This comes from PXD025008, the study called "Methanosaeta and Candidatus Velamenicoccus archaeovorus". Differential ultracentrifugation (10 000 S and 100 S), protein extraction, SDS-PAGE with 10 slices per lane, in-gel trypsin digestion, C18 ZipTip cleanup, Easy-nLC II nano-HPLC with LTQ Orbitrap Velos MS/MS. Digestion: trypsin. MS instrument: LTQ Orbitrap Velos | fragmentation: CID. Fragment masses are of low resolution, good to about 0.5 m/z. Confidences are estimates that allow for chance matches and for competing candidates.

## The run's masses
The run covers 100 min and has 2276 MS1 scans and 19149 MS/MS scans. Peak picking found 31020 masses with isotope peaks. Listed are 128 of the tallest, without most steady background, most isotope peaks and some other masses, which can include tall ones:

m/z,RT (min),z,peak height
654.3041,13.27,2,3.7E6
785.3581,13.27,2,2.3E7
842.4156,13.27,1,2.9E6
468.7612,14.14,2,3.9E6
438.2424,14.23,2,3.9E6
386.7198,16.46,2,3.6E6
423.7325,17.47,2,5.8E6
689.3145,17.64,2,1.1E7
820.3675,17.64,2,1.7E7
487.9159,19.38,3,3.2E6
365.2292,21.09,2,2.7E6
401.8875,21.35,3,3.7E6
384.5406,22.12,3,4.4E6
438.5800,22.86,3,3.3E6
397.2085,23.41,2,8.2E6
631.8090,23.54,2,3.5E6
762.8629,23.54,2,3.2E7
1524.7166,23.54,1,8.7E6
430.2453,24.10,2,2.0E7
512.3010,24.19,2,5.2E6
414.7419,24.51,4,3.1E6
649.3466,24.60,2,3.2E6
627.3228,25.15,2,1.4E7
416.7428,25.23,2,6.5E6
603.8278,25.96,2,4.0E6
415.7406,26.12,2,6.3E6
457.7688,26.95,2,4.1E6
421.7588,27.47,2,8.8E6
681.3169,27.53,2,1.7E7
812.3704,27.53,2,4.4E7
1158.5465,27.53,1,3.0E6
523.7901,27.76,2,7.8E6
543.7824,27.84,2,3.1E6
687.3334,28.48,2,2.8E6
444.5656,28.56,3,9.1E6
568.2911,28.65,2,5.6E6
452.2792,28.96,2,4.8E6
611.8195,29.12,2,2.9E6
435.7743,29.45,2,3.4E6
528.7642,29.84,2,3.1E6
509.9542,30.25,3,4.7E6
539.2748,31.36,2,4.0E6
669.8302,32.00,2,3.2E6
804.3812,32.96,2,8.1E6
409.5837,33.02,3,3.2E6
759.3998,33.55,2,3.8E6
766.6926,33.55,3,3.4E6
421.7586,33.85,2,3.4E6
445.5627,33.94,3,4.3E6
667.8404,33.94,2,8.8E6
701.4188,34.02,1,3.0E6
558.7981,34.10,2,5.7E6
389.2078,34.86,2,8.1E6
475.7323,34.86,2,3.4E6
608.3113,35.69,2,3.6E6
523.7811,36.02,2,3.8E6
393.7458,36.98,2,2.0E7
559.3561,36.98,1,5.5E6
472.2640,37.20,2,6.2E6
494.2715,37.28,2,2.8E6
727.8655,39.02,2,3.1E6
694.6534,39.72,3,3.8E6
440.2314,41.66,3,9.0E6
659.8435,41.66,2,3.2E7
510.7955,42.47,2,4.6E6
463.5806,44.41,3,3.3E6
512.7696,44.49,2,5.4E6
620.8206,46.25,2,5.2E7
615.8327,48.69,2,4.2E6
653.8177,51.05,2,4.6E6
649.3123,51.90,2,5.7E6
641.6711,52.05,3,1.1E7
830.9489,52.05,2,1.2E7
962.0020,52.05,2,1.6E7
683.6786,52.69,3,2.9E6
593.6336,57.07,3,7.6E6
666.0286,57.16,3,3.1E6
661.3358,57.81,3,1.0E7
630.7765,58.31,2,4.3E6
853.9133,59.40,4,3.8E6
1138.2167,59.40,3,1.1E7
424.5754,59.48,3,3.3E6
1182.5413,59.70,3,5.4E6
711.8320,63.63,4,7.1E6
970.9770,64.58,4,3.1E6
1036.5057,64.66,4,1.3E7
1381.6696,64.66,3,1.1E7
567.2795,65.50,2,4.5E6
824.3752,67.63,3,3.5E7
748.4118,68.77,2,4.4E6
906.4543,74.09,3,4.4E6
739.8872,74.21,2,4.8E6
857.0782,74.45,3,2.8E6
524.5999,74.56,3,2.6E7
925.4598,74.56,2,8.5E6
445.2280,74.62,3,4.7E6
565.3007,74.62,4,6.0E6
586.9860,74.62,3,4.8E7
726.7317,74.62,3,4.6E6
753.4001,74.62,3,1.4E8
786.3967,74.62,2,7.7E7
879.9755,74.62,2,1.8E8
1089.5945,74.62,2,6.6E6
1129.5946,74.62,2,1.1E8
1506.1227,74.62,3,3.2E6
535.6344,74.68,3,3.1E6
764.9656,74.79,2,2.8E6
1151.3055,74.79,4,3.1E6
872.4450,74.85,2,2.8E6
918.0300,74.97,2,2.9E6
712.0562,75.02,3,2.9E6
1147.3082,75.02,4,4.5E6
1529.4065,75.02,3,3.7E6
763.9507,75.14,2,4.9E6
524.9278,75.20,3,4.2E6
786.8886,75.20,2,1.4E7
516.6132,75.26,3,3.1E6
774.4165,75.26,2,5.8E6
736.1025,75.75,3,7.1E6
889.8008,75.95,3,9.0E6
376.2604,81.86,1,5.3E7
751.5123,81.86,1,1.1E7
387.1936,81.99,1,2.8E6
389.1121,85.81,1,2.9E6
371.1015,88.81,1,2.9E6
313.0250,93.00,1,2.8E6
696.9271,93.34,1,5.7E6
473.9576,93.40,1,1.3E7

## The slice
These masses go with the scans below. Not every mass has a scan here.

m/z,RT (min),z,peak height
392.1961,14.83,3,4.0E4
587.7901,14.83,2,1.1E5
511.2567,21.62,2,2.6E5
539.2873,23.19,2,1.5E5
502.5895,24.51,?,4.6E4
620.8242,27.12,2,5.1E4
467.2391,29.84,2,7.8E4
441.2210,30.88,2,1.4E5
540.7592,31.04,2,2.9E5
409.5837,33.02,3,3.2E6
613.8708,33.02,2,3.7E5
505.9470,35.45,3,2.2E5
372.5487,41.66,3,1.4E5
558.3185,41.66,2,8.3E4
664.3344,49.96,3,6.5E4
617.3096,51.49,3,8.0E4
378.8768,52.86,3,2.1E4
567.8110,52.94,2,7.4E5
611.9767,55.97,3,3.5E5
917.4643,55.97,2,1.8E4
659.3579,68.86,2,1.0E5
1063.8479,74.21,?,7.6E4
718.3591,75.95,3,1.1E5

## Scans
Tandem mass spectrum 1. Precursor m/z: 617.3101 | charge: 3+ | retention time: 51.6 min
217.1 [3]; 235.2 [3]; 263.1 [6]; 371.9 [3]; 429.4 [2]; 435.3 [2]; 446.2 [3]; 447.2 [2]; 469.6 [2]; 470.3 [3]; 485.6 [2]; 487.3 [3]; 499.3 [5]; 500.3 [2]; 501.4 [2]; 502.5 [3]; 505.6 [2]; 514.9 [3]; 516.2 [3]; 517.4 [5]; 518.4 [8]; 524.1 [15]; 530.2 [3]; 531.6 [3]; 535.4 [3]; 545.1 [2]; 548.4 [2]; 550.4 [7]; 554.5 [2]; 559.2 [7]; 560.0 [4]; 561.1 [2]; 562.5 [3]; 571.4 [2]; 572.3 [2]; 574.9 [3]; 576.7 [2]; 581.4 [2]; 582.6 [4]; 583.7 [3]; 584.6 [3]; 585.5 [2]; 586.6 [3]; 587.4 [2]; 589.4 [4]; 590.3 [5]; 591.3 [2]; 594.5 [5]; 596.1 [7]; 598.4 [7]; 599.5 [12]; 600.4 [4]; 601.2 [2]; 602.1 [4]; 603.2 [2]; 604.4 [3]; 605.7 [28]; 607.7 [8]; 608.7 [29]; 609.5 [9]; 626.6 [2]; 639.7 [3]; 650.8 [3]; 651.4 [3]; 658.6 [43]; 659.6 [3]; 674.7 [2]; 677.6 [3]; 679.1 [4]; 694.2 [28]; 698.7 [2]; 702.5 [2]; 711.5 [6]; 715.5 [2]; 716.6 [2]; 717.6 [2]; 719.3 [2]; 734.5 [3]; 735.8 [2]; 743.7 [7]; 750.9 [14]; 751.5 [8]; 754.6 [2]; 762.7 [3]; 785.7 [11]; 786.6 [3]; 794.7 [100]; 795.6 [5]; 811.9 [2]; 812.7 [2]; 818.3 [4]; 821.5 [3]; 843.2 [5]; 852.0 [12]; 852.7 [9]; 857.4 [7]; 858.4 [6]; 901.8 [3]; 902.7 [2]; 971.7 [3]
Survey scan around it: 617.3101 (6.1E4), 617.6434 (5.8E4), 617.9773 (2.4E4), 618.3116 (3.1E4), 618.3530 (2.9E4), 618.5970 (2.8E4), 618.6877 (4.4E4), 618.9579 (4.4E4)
Annotated peaks: 263.1 is b2; 499.3 is y4; 500.3 is y4 13C; 524.1 is y14-18^3; 608.7 is y10^2; 658.6 is y11^2; 694.2 is y12^2; 750.9 is y13^2; 785.7 is y14-18^2 or y14-17^2; 794.7 is y14^2; 852.0 is y15^2; 857.4 is y7
Candidate sequences:
1) FDSNAVVM[+15.9949]IDKDLNPR | 0.99

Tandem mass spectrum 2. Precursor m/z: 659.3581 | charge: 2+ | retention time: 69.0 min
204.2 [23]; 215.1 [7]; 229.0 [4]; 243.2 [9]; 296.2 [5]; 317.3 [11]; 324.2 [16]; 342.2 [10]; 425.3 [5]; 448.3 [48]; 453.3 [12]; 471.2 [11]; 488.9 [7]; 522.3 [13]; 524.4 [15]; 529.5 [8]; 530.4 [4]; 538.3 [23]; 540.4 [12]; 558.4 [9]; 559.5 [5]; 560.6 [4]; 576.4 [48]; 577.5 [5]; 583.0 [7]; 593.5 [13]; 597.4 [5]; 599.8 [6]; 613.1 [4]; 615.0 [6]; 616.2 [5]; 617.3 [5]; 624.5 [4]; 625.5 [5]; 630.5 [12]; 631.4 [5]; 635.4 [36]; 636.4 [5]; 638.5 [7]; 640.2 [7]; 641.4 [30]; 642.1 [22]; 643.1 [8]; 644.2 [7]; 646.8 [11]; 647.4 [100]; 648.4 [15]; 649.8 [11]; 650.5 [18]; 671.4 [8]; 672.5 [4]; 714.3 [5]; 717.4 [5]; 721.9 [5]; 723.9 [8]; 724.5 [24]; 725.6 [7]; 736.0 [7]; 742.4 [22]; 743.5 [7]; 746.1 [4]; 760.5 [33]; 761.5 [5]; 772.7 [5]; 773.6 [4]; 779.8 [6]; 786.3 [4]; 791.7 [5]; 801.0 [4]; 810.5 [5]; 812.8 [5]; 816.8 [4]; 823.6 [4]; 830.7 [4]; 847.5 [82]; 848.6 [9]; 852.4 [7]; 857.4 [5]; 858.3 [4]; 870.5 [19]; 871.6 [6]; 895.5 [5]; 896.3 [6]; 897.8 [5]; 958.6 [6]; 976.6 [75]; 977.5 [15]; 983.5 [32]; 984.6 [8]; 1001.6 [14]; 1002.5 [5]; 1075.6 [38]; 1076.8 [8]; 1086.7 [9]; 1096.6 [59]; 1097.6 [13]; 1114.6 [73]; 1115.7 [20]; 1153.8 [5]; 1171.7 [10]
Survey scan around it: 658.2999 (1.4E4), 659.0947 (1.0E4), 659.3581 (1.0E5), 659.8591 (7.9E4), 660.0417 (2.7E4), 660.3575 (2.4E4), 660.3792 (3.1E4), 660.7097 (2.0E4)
Annotated peaks: 204.2 is y2; 215.1 is a2; 243.2 is b2; 317.3 is y3; 324.2 is b3-18 or y6^2; 342.2 is b3; 448.3 is y4; 453.3 is b4-18; 471.2 is b4; 529.5 is y10-18^2; 538.3 is y10^2; 540.4 is b5-18; 558.4 is b5; 576.4 is y5; 577.5 is y5 13C; 630.5 is y6-17; 631.4 is y6-17 13C; 647.4 is y6; 648.4 is y6 13C; 650.5 is precursor-18^2; 671.4 is b6; 672.5 is b6 13C; 742.4 is b7; 760.5 is y7; 761.5 is y7 13C; 847.5 is y8; 848.6 is y8 13C; 870.5 is b8; 871.6 is b8 13C; 958.6 is y9-18; 976.6 is y9; 977.5 is y9 13C; 983.5 is b9-18; 1001.6 is b9; 1002.5 is b9 13C; 1075.6 is y10; 1076.8 is y10 13C; 1086.7 is a10; 1096.6 is b10-18; 1114.6 is b10; 1115.7 is b10 13C; 1171.7 is b11
Candidate sequences:
1) ELVESLAQMIGK | 0.99

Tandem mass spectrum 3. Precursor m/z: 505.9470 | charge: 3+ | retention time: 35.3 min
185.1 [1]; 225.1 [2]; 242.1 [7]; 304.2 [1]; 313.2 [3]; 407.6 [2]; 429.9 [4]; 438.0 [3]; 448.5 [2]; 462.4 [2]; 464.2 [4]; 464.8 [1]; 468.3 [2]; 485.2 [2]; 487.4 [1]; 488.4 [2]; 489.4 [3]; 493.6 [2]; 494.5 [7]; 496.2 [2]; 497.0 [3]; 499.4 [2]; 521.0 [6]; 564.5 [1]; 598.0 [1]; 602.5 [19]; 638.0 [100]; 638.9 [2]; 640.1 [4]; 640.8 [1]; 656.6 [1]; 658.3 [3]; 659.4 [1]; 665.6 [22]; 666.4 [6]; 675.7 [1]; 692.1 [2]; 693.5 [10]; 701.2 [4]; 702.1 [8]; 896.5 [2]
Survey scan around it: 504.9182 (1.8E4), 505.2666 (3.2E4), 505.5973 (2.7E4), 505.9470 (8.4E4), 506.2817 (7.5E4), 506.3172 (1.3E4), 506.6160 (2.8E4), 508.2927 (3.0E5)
Annotated peaks: 225.1 is b2-17; 242.1 is b2; 313.2 is b3; 429.9 is b7^2; 464.2 is y8^2; 521.0 is y9^2; 602.5 is y10^2; 638.0 is y11^2; 658.3 is y6; 659.4 is y6 13C; 702.1 is y12^2
Candidate sequences:
1) LQAYLLRPGAEER | 0.99

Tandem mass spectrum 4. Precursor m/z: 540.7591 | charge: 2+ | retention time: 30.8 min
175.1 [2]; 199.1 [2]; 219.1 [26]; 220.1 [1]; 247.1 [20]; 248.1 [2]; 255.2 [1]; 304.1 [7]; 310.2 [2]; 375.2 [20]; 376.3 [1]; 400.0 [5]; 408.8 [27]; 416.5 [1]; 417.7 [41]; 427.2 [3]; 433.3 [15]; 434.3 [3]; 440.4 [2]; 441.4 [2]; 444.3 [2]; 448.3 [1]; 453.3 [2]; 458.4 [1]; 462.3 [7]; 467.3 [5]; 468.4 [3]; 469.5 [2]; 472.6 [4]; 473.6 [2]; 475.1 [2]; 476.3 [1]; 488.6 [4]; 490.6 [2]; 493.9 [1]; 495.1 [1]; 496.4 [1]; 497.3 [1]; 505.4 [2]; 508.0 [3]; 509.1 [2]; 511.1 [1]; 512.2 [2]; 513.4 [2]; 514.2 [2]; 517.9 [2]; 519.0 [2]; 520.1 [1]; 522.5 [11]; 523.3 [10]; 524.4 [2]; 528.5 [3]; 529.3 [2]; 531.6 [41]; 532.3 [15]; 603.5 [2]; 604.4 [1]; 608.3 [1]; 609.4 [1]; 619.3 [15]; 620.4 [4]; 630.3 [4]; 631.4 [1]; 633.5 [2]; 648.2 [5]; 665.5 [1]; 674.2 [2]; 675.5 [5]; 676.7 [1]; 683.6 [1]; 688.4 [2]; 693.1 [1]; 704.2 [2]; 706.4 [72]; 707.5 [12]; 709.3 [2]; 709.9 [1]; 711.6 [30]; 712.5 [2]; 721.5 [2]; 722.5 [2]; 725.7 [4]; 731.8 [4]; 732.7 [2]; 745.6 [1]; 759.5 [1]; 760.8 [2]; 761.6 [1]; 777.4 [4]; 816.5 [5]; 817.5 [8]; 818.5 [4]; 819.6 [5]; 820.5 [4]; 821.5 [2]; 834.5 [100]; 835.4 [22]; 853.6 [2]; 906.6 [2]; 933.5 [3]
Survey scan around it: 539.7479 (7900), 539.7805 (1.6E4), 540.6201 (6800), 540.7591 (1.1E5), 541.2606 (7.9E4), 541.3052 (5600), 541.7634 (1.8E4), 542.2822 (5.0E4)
Annotated peaks: 219.1 is a2; 247.1 is b2; 304.1 is y2; 375.2 is y3; 376.3 is y3 13C; 408.8 is y7-18^2; 417.7 is y7^2; 444.3 is y4-18; 462.3 is y4; 531.6 is precursor-18^2; 619.3 is b5; 620.4 is b5 13C; 688.4 is b6-18; 706.4 is b6; 707.5 is b6 13C; 777.4 is b7; 816.5 is y7-18; 817.5 is y7-17; 818.5 is y7-17 13C; 834.5 is y7; 835.4 is y7 13C; 906.6 is b8
Candidate sequences:
1) VM[+15.9949]SERSAER | 0.50

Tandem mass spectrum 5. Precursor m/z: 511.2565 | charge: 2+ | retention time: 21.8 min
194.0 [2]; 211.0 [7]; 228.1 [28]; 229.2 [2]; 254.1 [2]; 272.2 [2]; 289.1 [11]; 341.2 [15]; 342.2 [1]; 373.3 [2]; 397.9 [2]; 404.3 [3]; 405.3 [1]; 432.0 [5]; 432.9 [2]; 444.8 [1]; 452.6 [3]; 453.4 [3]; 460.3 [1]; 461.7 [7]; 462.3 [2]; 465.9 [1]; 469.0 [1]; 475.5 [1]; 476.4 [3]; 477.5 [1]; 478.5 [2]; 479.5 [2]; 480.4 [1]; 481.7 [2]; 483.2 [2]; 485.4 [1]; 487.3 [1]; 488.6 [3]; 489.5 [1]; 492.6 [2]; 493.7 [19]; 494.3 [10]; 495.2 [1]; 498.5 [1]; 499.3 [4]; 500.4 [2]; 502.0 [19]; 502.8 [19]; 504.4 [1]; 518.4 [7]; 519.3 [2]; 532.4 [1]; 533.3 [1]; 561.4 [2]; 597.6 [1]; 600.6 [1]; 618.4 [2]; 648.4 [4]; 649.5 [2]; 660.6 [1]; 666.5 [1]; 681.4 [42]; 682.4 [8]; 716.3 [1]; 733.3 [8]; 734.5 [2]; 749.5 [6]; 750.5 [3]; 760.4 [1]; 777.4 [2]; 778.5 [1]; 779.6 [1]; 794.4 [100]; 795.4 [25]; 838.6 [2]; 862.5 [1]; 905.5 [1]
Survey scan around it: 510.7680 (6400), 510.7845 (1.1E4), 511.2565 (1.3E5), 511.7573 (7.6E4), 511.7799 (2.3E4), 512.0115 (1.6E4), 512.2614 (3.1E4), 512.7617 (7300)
Annotated peaks: 211.0 is b2-17; 228.1 is b2; 272.2 is y2-17; 289.1 is y2; 341.2 is b3; 404.3 is y3; 405.3 is y3 13C; 461.7 is y7^2; 502.0 is precursor-18^2; 518.4 is y4; 519.3 is y4 13C; 681.4 is y5; 682.4 is y5 13C; 733.3 is b6; 734.5 is b6 13C; 794.4 is y6; 795.4 is y6 13C
Candidate sequences:
1) VQLYNDNR | 0.99

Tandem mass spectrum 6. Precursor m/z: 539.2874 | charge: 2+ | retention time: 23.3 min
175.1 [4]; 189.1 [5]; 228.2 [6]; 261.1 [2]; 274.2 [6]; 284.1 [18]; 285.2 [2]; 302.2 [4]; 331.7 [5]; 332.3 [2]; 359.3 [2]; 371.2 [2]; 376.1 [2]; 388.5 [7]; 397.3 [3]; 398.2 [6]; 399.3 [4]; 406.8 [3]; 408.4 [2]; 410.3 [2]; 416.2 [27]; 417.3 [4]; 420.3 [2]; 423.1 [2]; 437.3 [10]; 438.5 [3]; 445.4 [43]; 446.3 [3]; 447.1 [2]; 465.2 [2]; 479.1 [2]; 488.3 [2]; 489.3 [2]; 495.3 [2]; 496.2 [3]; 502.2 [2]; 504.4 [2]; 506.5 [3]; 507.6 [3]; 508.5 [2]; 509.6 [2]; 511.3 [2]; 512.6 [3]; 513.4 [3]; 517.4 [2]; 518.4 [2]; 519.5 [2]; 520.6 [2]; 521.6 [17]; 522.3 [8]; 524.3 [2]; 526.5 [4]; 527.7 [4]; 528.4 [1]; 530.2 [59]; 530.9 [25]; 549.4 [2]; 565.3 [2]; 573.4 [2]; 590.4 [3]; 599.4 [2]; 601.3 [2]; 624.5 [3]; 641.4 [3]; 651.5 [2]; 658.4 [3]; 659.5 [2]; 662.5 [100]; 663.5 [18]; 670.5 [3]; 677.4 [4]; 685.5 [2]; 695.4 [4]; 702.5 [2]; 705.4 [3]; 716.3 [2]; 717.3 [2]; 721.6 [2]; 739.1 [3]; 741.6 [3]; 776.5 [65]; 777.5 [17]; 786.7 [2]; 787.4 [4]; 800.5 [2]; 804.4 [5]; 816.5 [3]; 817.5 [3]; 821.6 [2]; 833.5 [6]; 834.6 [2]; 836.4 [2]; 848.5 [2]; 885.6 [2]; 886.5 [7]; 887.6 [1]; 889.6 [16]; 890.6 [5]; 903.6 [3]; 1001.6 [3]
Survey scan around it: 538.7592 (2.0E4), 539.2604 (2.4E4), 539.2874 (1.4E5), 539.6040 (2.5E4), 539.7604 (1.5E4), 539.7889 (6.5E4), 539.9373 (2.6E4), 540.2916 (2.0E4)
Annotated peaks: -
Candidate sequences: no peptide assigned

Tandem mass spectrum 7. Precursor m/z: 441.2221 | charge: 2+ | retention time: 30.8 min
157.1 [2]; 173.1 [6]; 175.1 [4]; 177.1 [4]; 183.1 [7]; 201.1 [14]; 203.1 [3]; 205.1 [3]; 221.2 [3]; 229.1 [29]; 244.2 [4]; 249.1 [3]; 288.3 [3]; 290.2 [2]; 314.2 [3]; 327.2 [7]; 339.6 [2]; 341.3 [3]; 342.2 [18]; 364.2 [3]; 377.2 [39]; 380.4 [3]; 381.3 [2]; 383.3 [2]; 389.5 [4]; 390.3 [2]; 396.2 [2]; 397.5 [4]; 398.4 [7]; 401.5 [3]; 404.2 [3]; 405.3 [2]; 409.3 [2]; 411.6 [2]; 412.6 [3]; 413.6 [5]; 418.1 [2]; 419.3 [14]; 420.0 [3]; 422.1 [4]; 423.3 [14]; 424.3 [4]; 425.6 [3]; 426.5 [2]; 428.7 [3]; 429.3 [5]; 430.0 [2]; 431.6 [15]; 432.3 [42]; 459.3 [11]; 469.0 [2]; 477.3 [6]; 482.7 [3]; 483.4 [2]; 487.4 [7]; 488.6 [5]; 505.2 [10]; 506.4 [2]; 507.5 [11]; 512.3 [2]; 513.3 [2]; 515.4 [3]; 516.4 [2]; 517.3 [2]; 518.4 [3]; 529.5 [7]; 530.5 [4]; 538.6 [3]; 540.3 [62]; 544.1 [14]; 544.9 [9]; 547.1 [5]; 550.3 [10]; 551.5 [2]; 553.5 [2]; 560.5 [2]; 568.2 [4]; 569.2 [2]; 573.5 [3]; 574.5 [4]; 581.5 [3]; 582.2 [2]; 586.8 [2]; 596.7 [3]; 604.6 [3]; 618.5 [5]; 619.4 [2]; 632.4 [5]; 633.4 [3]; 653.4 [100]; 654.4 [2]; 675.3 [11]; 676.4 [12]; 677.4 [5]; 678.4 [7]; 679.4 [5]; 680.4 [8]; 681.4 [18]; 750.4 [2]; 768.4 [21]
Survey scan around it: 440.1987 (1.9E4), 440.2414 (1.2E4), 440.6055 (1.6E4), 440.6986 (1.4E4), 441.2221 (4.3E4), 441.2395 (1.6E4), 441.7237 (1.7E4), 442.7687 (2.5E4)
Annotated peaks: 157.1 is y1-18; 175.1 is y1; 201.1 is a2; 229.1 is b2; 290.2 is y2; 314.2 is a3; 342.2 is b3; 377.2 is y3; 432.3 is precursor-18^2; 505.2 is b4; 540.3 is y4; 653.4 is y5; 654.4 is y5 13C; 768.4 is y6
Candidate sequences:
1) IDLYSDR | 0.65
2) IDIYSDR | 0.35

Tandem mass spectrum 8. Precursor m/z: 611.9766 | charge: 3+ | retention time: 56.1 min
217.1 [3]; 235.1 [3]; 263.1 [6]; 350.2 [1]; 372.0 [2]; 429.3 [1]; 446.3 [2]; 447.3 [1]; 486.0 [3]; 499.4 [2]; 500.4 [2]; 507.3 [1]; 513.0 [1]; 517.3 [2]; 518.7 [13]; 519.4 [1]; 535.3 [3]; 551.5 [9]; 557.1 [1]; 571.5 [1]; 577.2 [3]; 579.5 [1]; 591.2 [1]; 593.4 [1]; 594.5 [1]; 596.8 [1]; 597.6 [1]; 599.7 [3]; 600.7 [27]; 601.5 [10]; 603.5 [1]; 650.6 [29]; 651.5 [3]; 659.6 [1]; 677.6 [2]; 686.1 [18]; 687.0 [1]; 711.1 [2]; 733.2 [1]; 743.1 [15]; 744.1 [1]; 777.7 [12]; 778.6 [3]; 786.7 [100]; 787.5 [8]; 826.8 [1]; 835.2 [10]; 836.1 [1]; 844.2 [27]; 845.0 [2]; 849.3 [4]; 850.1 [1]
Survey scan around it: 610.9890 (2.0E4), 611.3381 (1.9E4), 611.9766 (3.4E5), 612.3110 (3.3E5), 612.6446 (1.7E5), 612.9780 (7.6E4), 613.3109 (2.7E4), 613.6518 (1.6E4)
Relative to scan 1, this peptide measures about 16.00 Da lighter. The peaks in common include scan 1's b2 and y4. Shifted by that mass, divided by the ion's charge: that scan's y10^2 to 600.7, y11^2 to 650.6, y12^2 to 686.1, y13^2 to 743.1, y14^2 to 786.7.
Annotated peaks: 235.1 is a2; 263.1 is b2; 486.0 is y8^2; 499.4 is y4; 535.3 is b5; 551.5 is y9^2; 600.7 is y10^2; 650.6 is y11^2; 686.1 is y12^2; 743.1 is y13^2; 777.7 is y14-18^2; 786.7 is y14^2; 835.2 is y15-18^2; 844.2 is y15^2
Candidate sequences:
1) FDSNAVVMIDKDLNPR | 0.99

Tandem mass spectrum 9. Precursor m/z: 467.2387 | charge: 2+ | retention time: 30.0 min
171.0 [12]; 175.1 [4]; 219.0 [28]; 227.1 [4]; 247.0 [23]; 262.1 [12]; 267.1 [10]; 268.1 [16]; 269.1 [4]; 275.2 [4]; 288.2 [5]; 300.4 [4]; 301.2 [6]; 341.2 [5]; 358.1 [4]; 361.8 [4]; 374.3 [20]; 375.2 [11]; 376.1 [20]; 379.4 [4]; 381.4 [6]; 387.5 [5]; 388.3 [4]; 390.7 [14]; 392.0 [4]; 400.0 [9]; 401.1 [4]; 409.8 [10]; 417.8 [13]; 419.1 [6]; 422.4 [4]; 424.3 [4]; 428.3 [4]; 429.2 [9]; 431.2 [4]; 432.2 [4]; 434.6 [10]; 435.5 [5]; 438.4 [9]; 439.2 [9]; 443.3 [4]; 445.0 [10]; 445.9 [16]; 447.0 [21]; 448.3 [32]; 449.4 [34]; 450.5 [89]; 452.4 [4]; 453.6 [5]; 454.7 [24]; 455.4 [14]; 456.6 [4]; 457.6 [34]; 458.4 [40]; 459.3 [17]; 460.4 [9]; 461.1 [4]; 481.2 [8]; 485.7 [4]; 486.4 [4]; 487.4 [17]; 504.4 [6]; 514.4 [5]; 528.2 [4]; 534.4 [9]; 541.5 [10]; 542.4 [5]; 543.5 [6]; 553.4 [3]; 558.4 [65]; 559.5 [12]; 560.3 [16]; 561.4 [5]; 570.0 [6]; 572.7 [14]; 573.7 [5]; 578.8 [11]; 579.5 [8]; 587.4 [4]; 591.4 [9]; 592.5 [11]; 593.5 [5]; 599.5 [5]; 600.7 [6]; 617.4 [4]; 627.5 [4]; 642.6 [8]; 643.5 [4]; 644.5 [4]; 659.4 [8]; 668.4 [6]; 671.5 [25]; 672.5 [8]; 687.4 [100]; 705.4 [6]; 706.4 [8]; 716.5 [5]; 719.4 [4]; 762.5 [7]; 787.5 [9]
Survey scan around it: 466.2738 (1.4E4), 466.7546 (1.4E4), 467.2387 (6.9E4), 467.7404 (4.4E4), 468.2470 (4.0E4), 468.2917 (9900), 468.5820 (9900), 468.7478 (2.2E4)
Annotated peaks: 219.0 is a2; 247.0 is b2; 275.2 is y2; 358.1 is b3-18; 374.3 is y3; 376.1 is b3; 409.8 is y7^2; 429.2 is b4-18; 458.4 is precursor-18^2; 487.4 is y4; 558.4 is y5; 559.5 is y5 13C; 560.3 is b5; 561.4 is b5 13C; 659.4 is b6; 687.4 is y6; 787.5 is b7
Candidate sequences:
1) DMEAIVQK | 0.99

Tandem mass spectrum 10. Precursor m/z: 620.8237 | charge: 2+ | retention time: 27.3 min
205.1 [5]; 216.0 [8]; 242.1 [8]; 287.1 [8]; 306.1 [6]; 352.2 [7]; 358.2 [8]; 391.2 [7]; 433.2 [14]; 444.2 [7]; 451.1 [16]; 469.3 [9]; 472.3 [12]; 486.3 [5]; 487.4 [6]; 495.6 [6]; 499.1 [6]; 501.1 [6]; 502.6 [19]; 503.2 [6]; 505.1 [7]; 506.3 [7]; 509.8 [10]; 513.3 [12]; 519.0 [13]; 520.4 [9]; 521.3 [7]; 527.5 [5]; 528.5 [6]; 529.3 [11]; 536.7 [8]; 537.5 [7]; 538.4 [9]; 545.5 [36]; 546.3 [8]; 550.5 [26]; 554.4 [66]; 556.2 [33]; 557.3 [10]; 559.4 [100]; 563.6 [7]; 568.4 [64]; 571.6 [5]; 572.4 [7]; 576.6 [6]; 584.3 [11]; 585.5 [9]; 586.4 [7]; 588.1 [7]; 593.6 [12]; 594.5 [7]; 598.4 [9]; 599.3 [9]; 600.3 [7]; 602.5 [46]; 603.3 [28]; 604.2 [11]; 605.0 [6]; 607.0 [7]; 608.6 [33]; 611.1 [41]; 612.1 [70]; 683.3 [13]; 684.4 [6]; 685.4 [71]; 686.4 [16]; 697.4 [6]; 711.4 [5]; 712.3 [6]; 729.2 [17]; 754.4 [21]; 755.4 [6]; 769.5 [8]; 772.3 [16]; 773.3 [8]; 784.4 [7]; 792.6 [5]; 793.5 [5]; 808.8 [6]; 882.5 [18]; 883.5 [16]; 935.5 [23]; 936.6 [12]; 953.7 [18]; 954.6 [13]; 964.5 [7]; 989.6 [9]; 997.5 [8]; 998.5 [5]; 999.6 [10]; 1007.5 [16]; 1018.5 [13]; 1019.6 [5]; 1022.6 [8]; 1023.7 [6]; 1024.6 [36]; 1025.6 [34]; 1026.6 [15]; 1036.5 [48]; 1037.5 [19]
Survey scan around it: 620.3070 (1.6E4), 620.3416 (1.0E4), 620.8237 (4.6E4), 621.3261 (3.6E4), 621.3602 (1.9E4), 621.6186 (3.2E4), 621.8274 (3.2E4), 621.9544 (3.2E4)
Annotated peaks: 205.1 is y2; 242.1 is b2; 306.1 is y3; 444.2 is a4; 469.3 is y4; 472.3 is b4; 529.3 is b5; 556.2 is y5; 557.3 is y5 13C; 568.4 is b11^2; 612.1 is precursor-18^2; 685.4 is b7; 686.4 is b7 13C; 712.3 is y7; 754.4 is b8-18; 772.3 is b8; 773.3 is b8 13C; 935.5 is b9; 936.6 is b9 13C; 999.6 is y10; 1018.5 is b10-18; 1036.5 is b10; 1037.5 is b10 13C
Candidate sequences:
1) LKETGGVSYTVS | 0.99

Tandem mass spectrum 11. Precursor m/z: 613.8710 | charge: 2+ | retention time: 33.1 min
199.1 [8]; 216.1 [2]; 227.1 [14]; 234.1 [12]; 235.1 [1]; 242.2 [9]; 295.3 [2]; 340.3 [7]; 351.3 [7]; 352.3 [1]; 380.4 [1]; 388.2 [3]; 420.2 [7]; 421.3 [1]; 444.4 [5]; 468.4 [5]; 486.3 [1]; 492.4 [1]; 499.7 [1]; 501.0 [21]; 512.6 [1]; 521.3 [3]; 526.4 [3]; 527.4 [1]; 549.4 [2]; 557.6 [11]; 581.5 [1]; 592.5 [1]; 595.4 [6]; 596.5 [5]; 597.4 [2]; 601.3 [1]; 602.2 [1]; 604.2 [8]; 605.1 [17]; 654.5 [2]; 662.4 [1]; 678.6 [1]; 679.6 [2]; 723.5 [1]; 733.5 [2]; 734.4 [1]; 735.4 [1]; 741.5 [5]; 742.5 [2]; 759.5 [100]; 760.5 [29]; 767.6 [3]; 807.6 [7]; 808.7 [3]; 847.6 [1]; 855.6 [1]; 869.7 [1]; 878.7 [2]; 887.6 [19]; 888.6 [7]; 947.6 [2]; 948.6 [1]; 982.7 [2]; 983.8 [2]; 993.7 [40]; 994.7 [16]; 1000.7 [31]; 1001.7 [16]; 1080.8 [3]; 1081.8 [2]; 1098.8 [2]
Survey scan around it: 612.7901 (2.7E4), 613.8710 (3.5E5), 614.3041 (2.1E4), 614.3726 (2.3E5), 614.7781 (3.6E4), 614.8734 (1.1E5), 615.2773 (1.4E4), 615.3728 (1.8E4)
Annotated peaks: 199.1 is a2; 227.1 is b2; 234.1 is y2; 340.3 is b3; 420.2 is y4; 421.3 is y4 13C; 444.4 is y8^2; 468.4 is b4; 501.0 is y9^2; 549.4 is y5; 557.6 is y10^2; 605.1 is precursor-18^2; 741.5 is y7-18; 742.5 is y7-18 13C; 759.5 is y7; 760.5 is y7 13C; 807.6 is b7; 808.7 is b7 13C; 878.7 is b8; 887.6 is y8; 888.6 is y8 13C; 993.7 is b9; 994.7 is b9 13C; 1000.7 is y9; 1001.7 is y9 13C; 1080.8 is b10; 1081.8 is b10 13C
Candidate sequences:
1) IILKPLEADSK | 0.99

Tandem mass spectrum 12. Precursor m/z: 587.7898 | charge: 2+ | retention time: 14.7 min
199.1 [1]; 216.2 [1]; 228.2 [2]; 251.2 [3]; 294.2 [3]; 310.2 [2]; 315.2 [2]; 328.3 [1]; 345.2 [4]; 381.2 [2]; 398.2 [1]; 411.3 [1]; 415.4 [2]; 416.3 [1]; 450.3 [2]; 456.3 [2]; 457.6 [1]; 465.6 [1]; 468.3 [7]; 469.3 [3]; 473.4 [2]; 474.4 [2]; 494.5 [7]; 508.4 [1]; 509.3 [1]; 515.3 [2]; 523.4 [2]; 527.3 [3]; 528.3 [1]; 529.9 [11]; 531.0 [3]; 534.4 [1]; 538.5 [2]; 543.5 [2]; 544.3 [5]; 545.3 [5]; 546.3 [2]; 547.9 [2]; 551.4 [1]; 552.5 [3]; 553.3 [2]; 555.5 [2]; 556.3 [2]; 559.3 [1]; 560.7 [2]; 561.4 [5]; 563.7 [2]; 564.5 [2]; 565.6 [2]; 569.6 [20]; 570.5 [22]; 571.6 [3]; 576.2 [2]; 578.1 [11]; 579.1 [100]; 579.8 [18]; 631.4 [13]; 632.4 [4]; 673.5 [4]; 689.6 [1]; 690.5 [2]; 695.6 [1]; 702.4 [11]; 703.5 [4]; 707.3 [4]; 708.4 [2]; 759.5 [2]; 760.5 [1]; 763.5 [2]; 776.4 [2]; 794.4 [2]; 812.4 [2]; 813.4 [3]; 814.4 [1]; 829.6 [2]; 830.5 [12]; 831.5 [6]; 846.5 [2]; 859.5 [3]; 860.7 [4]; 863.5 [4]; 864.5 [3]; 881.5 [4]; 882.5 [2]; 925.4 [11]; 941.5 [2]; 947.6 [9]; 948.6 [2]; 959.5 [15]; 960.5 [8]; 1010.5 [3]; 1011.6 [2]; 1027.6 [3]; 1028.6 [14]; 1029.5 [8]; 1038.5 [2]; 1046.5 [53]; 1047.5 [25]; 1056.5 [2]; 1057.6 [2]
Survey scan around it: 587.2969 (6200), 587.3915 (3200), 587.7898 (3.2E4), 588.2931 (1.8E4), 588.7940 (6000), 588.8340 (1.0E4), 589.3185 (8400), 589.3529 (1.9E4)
Annotated peaks: 294.2 is y2; 345.2 is b3; 381.2 is y3; 468.3 is y4; 469.3 is y4 13C; 473.4 is b4; 527.3 is b5-17; 528.3 is b5-17 13C; 544.3 is b5; 579.1 is precursor-18^2; 631.4 is y5; 632.4 is y5 13C; 702.4 is y6; 703.5 is y6 13C; 707.3 is b6; 708.4 is b6 13C; 812.4 is y7-18; 813.4 is y7-17; 814.4 is y7-17 13C; 830.5 is y7; 831.5 is y7 13C; 881.5 is b8; 882.5 is b8 13C; 959.5 is y8; 960.5 is y8 13C; 1010.5 is b9-18; 1028.6 is b9; 1046.5 is y9; 1047.5 is y9 13C
Candidate sequences:
1) KSEQAYSSFK | 0.99

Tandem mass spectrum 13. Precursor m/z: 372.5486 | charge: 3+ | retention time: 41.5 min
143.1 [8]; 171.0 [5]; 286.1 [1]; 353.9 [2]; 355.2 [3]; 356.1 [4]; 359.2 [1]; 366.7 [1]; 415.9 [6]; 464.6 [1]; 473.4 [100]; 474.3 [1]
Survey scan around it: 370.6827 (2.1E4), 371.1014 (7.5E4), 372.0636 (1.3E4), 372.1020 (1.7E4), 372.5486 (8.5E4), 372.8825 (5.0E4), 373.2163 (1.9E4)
Annotated peaks: 143.1 is a2; 171.0 is b2; 415.9 is y7^2; 473.4 is y8^2
Candidate sequences:
1) GLDLEEALKK | 0.90

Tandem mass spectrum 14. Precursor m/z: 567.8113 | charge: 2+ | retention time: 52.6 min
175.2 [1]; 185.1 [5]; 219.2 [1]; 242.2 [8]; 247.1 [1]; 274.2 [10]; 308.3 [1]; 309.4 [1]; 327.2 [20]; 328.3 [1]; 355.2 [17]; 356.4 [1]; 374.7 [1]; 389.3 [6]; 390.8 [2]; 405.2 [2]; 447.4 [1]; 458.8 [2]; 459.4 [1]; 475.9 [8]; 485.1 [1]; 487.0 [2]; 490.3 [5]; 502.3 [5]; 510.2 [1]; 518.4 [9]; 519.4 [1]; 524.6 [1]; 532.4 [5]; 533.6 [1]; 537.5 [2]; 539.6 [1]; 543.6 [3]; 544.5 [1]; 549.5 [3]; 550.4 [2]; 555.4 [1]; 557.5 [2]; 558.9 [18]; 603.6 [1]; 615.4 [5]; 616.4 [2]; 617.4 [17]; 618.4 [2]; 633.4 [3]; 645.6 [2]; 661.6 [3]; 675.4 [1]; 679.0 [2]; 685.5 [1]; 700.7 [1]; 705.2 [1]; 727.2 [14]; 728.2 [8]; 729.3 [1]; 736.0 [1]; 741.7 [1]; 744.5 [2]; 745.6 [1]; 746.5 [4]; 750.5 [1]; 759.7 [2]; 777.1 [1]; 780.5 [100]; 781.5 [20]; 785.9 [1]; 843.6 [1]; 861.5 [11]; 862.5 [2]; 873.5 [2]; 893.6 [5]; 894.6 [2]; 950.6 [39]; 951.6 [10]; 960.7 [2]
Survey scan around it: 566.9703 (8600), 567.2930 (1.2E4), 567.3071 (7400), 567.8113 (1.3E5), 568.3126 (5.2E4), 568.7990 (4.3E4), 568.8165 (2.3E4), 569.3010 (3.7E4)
Annotated peaks: 185.1 is b2; 242.2 is b3; 274.2 is y2; 327.2 is a4; 355.2 is b4; 356.4 is b4 13C; 389.3 is y3; 475.9 is y8^2; 490.3 is a5; 502.3 is y4; 518.4 is b5; 519.4 is b5 13C; 532.4 is y9^2; 558.9 is precursor-18^2; 615.4 is b6-18; 616.4 is b6-18 13C; 617.4 is y5; 618.4 is y5 13C; 633.4 is b6; 746.5 is b7; 780.5 is y6; 781.5 is y6 13C; 861.5 is b8; 862.5 is b8 13C; 893.6 is y7; 894.6 is y7 13C; 950.6 is y8; 951.6 is y8 13C
Candidate sequences:
1) ALGIYDIDVR | 0.99

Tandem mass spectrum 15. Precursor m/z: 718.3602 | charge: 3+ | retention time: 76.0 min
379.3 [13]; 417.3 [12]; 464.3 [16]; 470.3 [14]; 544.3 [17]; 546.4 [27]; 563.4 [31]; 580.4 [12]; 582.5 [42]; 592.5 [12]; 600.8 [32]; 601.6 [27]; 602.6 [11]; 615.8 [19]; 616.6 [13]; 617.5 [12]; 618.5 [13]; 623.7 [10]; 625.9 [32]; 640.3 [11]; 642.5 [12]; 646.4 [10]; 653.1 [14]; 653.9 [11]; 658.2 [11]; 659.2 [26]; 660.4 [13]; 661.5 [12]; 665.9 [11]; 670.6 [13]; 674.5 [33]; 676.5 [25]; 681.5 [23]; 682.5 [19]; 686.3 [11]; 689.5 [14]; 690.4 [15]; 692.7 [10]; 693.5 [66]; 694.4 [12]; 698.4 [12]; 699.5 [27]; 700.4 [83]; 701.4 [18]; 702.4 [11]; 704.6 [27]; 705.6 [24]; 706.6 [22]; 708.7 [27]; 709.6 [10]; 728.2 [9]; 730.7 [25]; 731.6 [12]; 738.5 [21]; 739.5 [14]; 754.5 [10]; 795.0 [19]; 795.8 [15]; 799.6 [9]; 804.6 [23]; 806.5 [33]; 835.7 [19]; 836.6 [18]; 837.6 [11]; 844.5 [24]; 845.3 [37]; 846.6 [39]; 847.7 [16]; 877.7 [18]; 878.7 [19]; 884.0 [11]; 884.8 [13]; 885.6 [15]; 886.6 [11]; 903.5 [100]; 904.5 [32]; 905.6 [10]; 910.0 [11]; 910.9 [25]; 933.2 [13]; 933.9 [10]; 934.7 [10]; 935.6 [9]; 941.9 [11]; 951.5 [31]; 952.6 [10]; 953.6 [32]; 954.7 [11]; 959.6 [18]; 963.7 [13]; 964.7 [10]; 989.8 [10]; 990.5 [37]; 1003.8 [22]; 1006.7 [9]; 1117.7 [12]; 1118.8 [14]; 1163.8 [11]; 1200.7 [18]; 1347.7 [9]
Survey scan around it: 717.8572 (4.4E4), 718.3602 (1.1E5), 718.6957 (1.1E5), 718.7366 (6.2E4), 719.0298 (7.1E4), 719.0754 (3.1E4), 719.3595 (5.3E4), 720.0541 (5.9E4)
Annotated peaks: 417.3 is y3; 544.3 is b10^2; 546.4 is y4; 582.5 is y9^2; 600.8 is b11^2; 625.9 is y10^2; 646.4 is b6; 674.5 is b12^2; 693.5 is y5; 694.4 is y5 13C; 754.5 is y12^2; 804.6 is b14^2; 806.5 is y6; 846.6 is y14^2; 903.5 is b8; 904.5 is b8 13C; 953.6 is y7; 954.7 is y7 13C; 990.5 is b9; 1003.8 is y17^2; 1163.8 is y9; 1200.7 is b11; 1347.7 is b12
Candidate sequences:
1) FAENPSAWSPLFLFEEIR | 0.99

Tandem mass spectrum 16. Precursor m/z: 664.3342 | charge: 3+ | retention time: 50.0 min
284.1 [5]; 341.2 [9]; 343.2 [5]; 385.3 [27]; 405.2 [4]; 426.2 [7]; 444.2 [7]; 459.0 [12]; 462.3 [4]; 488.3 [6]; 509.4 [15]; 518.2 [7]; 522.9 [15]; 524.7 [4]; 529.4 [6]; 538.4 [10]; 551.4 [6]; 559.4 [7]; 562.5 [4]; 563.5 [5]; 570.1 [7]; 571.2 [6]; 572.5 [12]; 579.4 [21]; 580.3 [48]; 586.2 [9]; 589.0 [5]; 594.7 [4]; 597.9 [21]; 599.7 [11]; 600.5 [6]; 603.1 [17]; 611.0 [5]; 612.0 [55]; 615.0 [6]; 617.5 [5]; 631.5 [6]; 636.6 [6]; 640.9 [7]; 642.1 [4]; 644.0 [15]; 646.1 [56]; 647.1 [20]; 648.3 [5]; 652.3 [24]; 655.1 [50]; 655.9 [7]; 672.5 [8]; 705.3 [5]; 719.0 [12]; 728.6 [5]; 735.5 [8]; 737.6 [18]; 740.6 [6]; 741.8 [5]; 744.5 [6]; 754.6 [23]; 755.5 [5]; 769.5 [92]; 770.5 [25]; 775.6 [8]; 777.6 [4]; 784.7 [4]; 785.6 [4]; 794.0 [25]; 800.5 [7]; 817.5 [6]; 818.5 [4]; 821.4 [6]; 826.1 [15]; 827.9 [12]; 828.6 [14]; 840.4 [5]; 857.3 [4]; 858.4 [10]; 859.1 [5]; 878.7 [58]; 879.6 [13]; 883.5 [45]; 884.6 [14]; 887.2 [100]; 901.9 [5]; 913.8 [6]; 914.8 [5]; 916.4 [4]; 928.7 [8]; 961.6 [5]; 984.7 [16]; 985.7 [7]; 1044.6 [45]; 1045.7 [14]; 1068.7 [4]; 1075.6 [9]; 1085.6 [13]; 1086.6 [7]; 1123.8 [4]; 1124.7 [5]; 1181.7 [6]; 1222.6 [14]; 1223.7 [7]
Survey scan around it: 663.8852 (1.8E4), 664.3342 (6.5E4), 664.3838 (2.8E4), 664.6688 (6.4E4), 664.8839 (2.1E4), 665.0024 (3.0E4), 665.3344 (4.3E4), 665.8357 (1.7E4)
Annotated peaks: 341.2 is y3; 385.3 is y7^2; 405.2 is b4; 459.0 is y8^2; 509.4 is y5; 518.2 is b5; 538.4 is b10^2; 551.4 is y10^2; 603.1 is b11-18^2; 612.0 is b11^2; 672.5 is y6; 737.6 is y13^2; 769.5 is y7; 770.5 is y7 13C; 794.0 is y14^2; 826.1 is b15^2; 858.4 is y15^2; 887.2 is y16^2; 916.4 is y8; 961.6 is b9; 1075.6 is b10; 1222.6 is b11; 1223.7 is b11 13C
Candidate sequences:
1) AFGEIEKN[+0.9840]ANFPYPAPPK | 0.75
2) AFGEIEKNAN[+0.9840]FPYPAPPK | 0.20

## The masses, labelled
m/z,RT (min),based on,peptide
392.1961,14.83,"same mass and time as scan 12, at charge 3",KSEQAYSSFK
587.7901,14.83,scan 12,KSEQAYSSFK
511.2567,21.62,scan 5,VQLYNDNR
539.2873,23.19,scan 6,unknown
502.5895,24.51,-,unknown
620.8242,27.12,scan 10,LKETGGVSYTVS
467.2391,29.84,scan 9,DMEAIVQK
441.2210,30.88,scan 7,IDLYSDR (I or L uncertain)
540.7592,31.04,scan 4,VM[+15.9949]SERSAER (only a guess)
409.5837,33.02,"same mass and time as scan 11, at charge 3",IILKPLEADSK
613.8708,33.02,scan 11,IILKPLEADSK
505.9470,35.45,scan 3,LQAYLLRPGAEER
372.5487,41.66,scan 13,GLDLEEALKK
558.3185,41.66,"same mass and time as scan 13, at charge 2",GLDLEEALKK
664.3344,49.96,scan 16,AFGEIEKN[+0.9840]ANFPYPAPPK (site uncertain)
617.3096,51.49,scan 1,FDSNAVVM[+15.9949]IDKDLNPR
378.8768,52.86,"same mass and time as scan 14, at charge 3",ALGIYDIDVR
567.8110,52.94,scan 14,ALGIYDIDVR
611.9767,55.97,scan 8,FDSNAVVMIDKDLNPR
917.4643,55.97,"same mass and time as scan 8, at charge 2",FDSNAVVMIDKDLNPR
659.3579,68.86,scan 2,ELVESLAQMIGK
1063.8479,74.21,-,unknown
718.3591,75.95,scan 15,FAENPSAWSPLFLFEEIR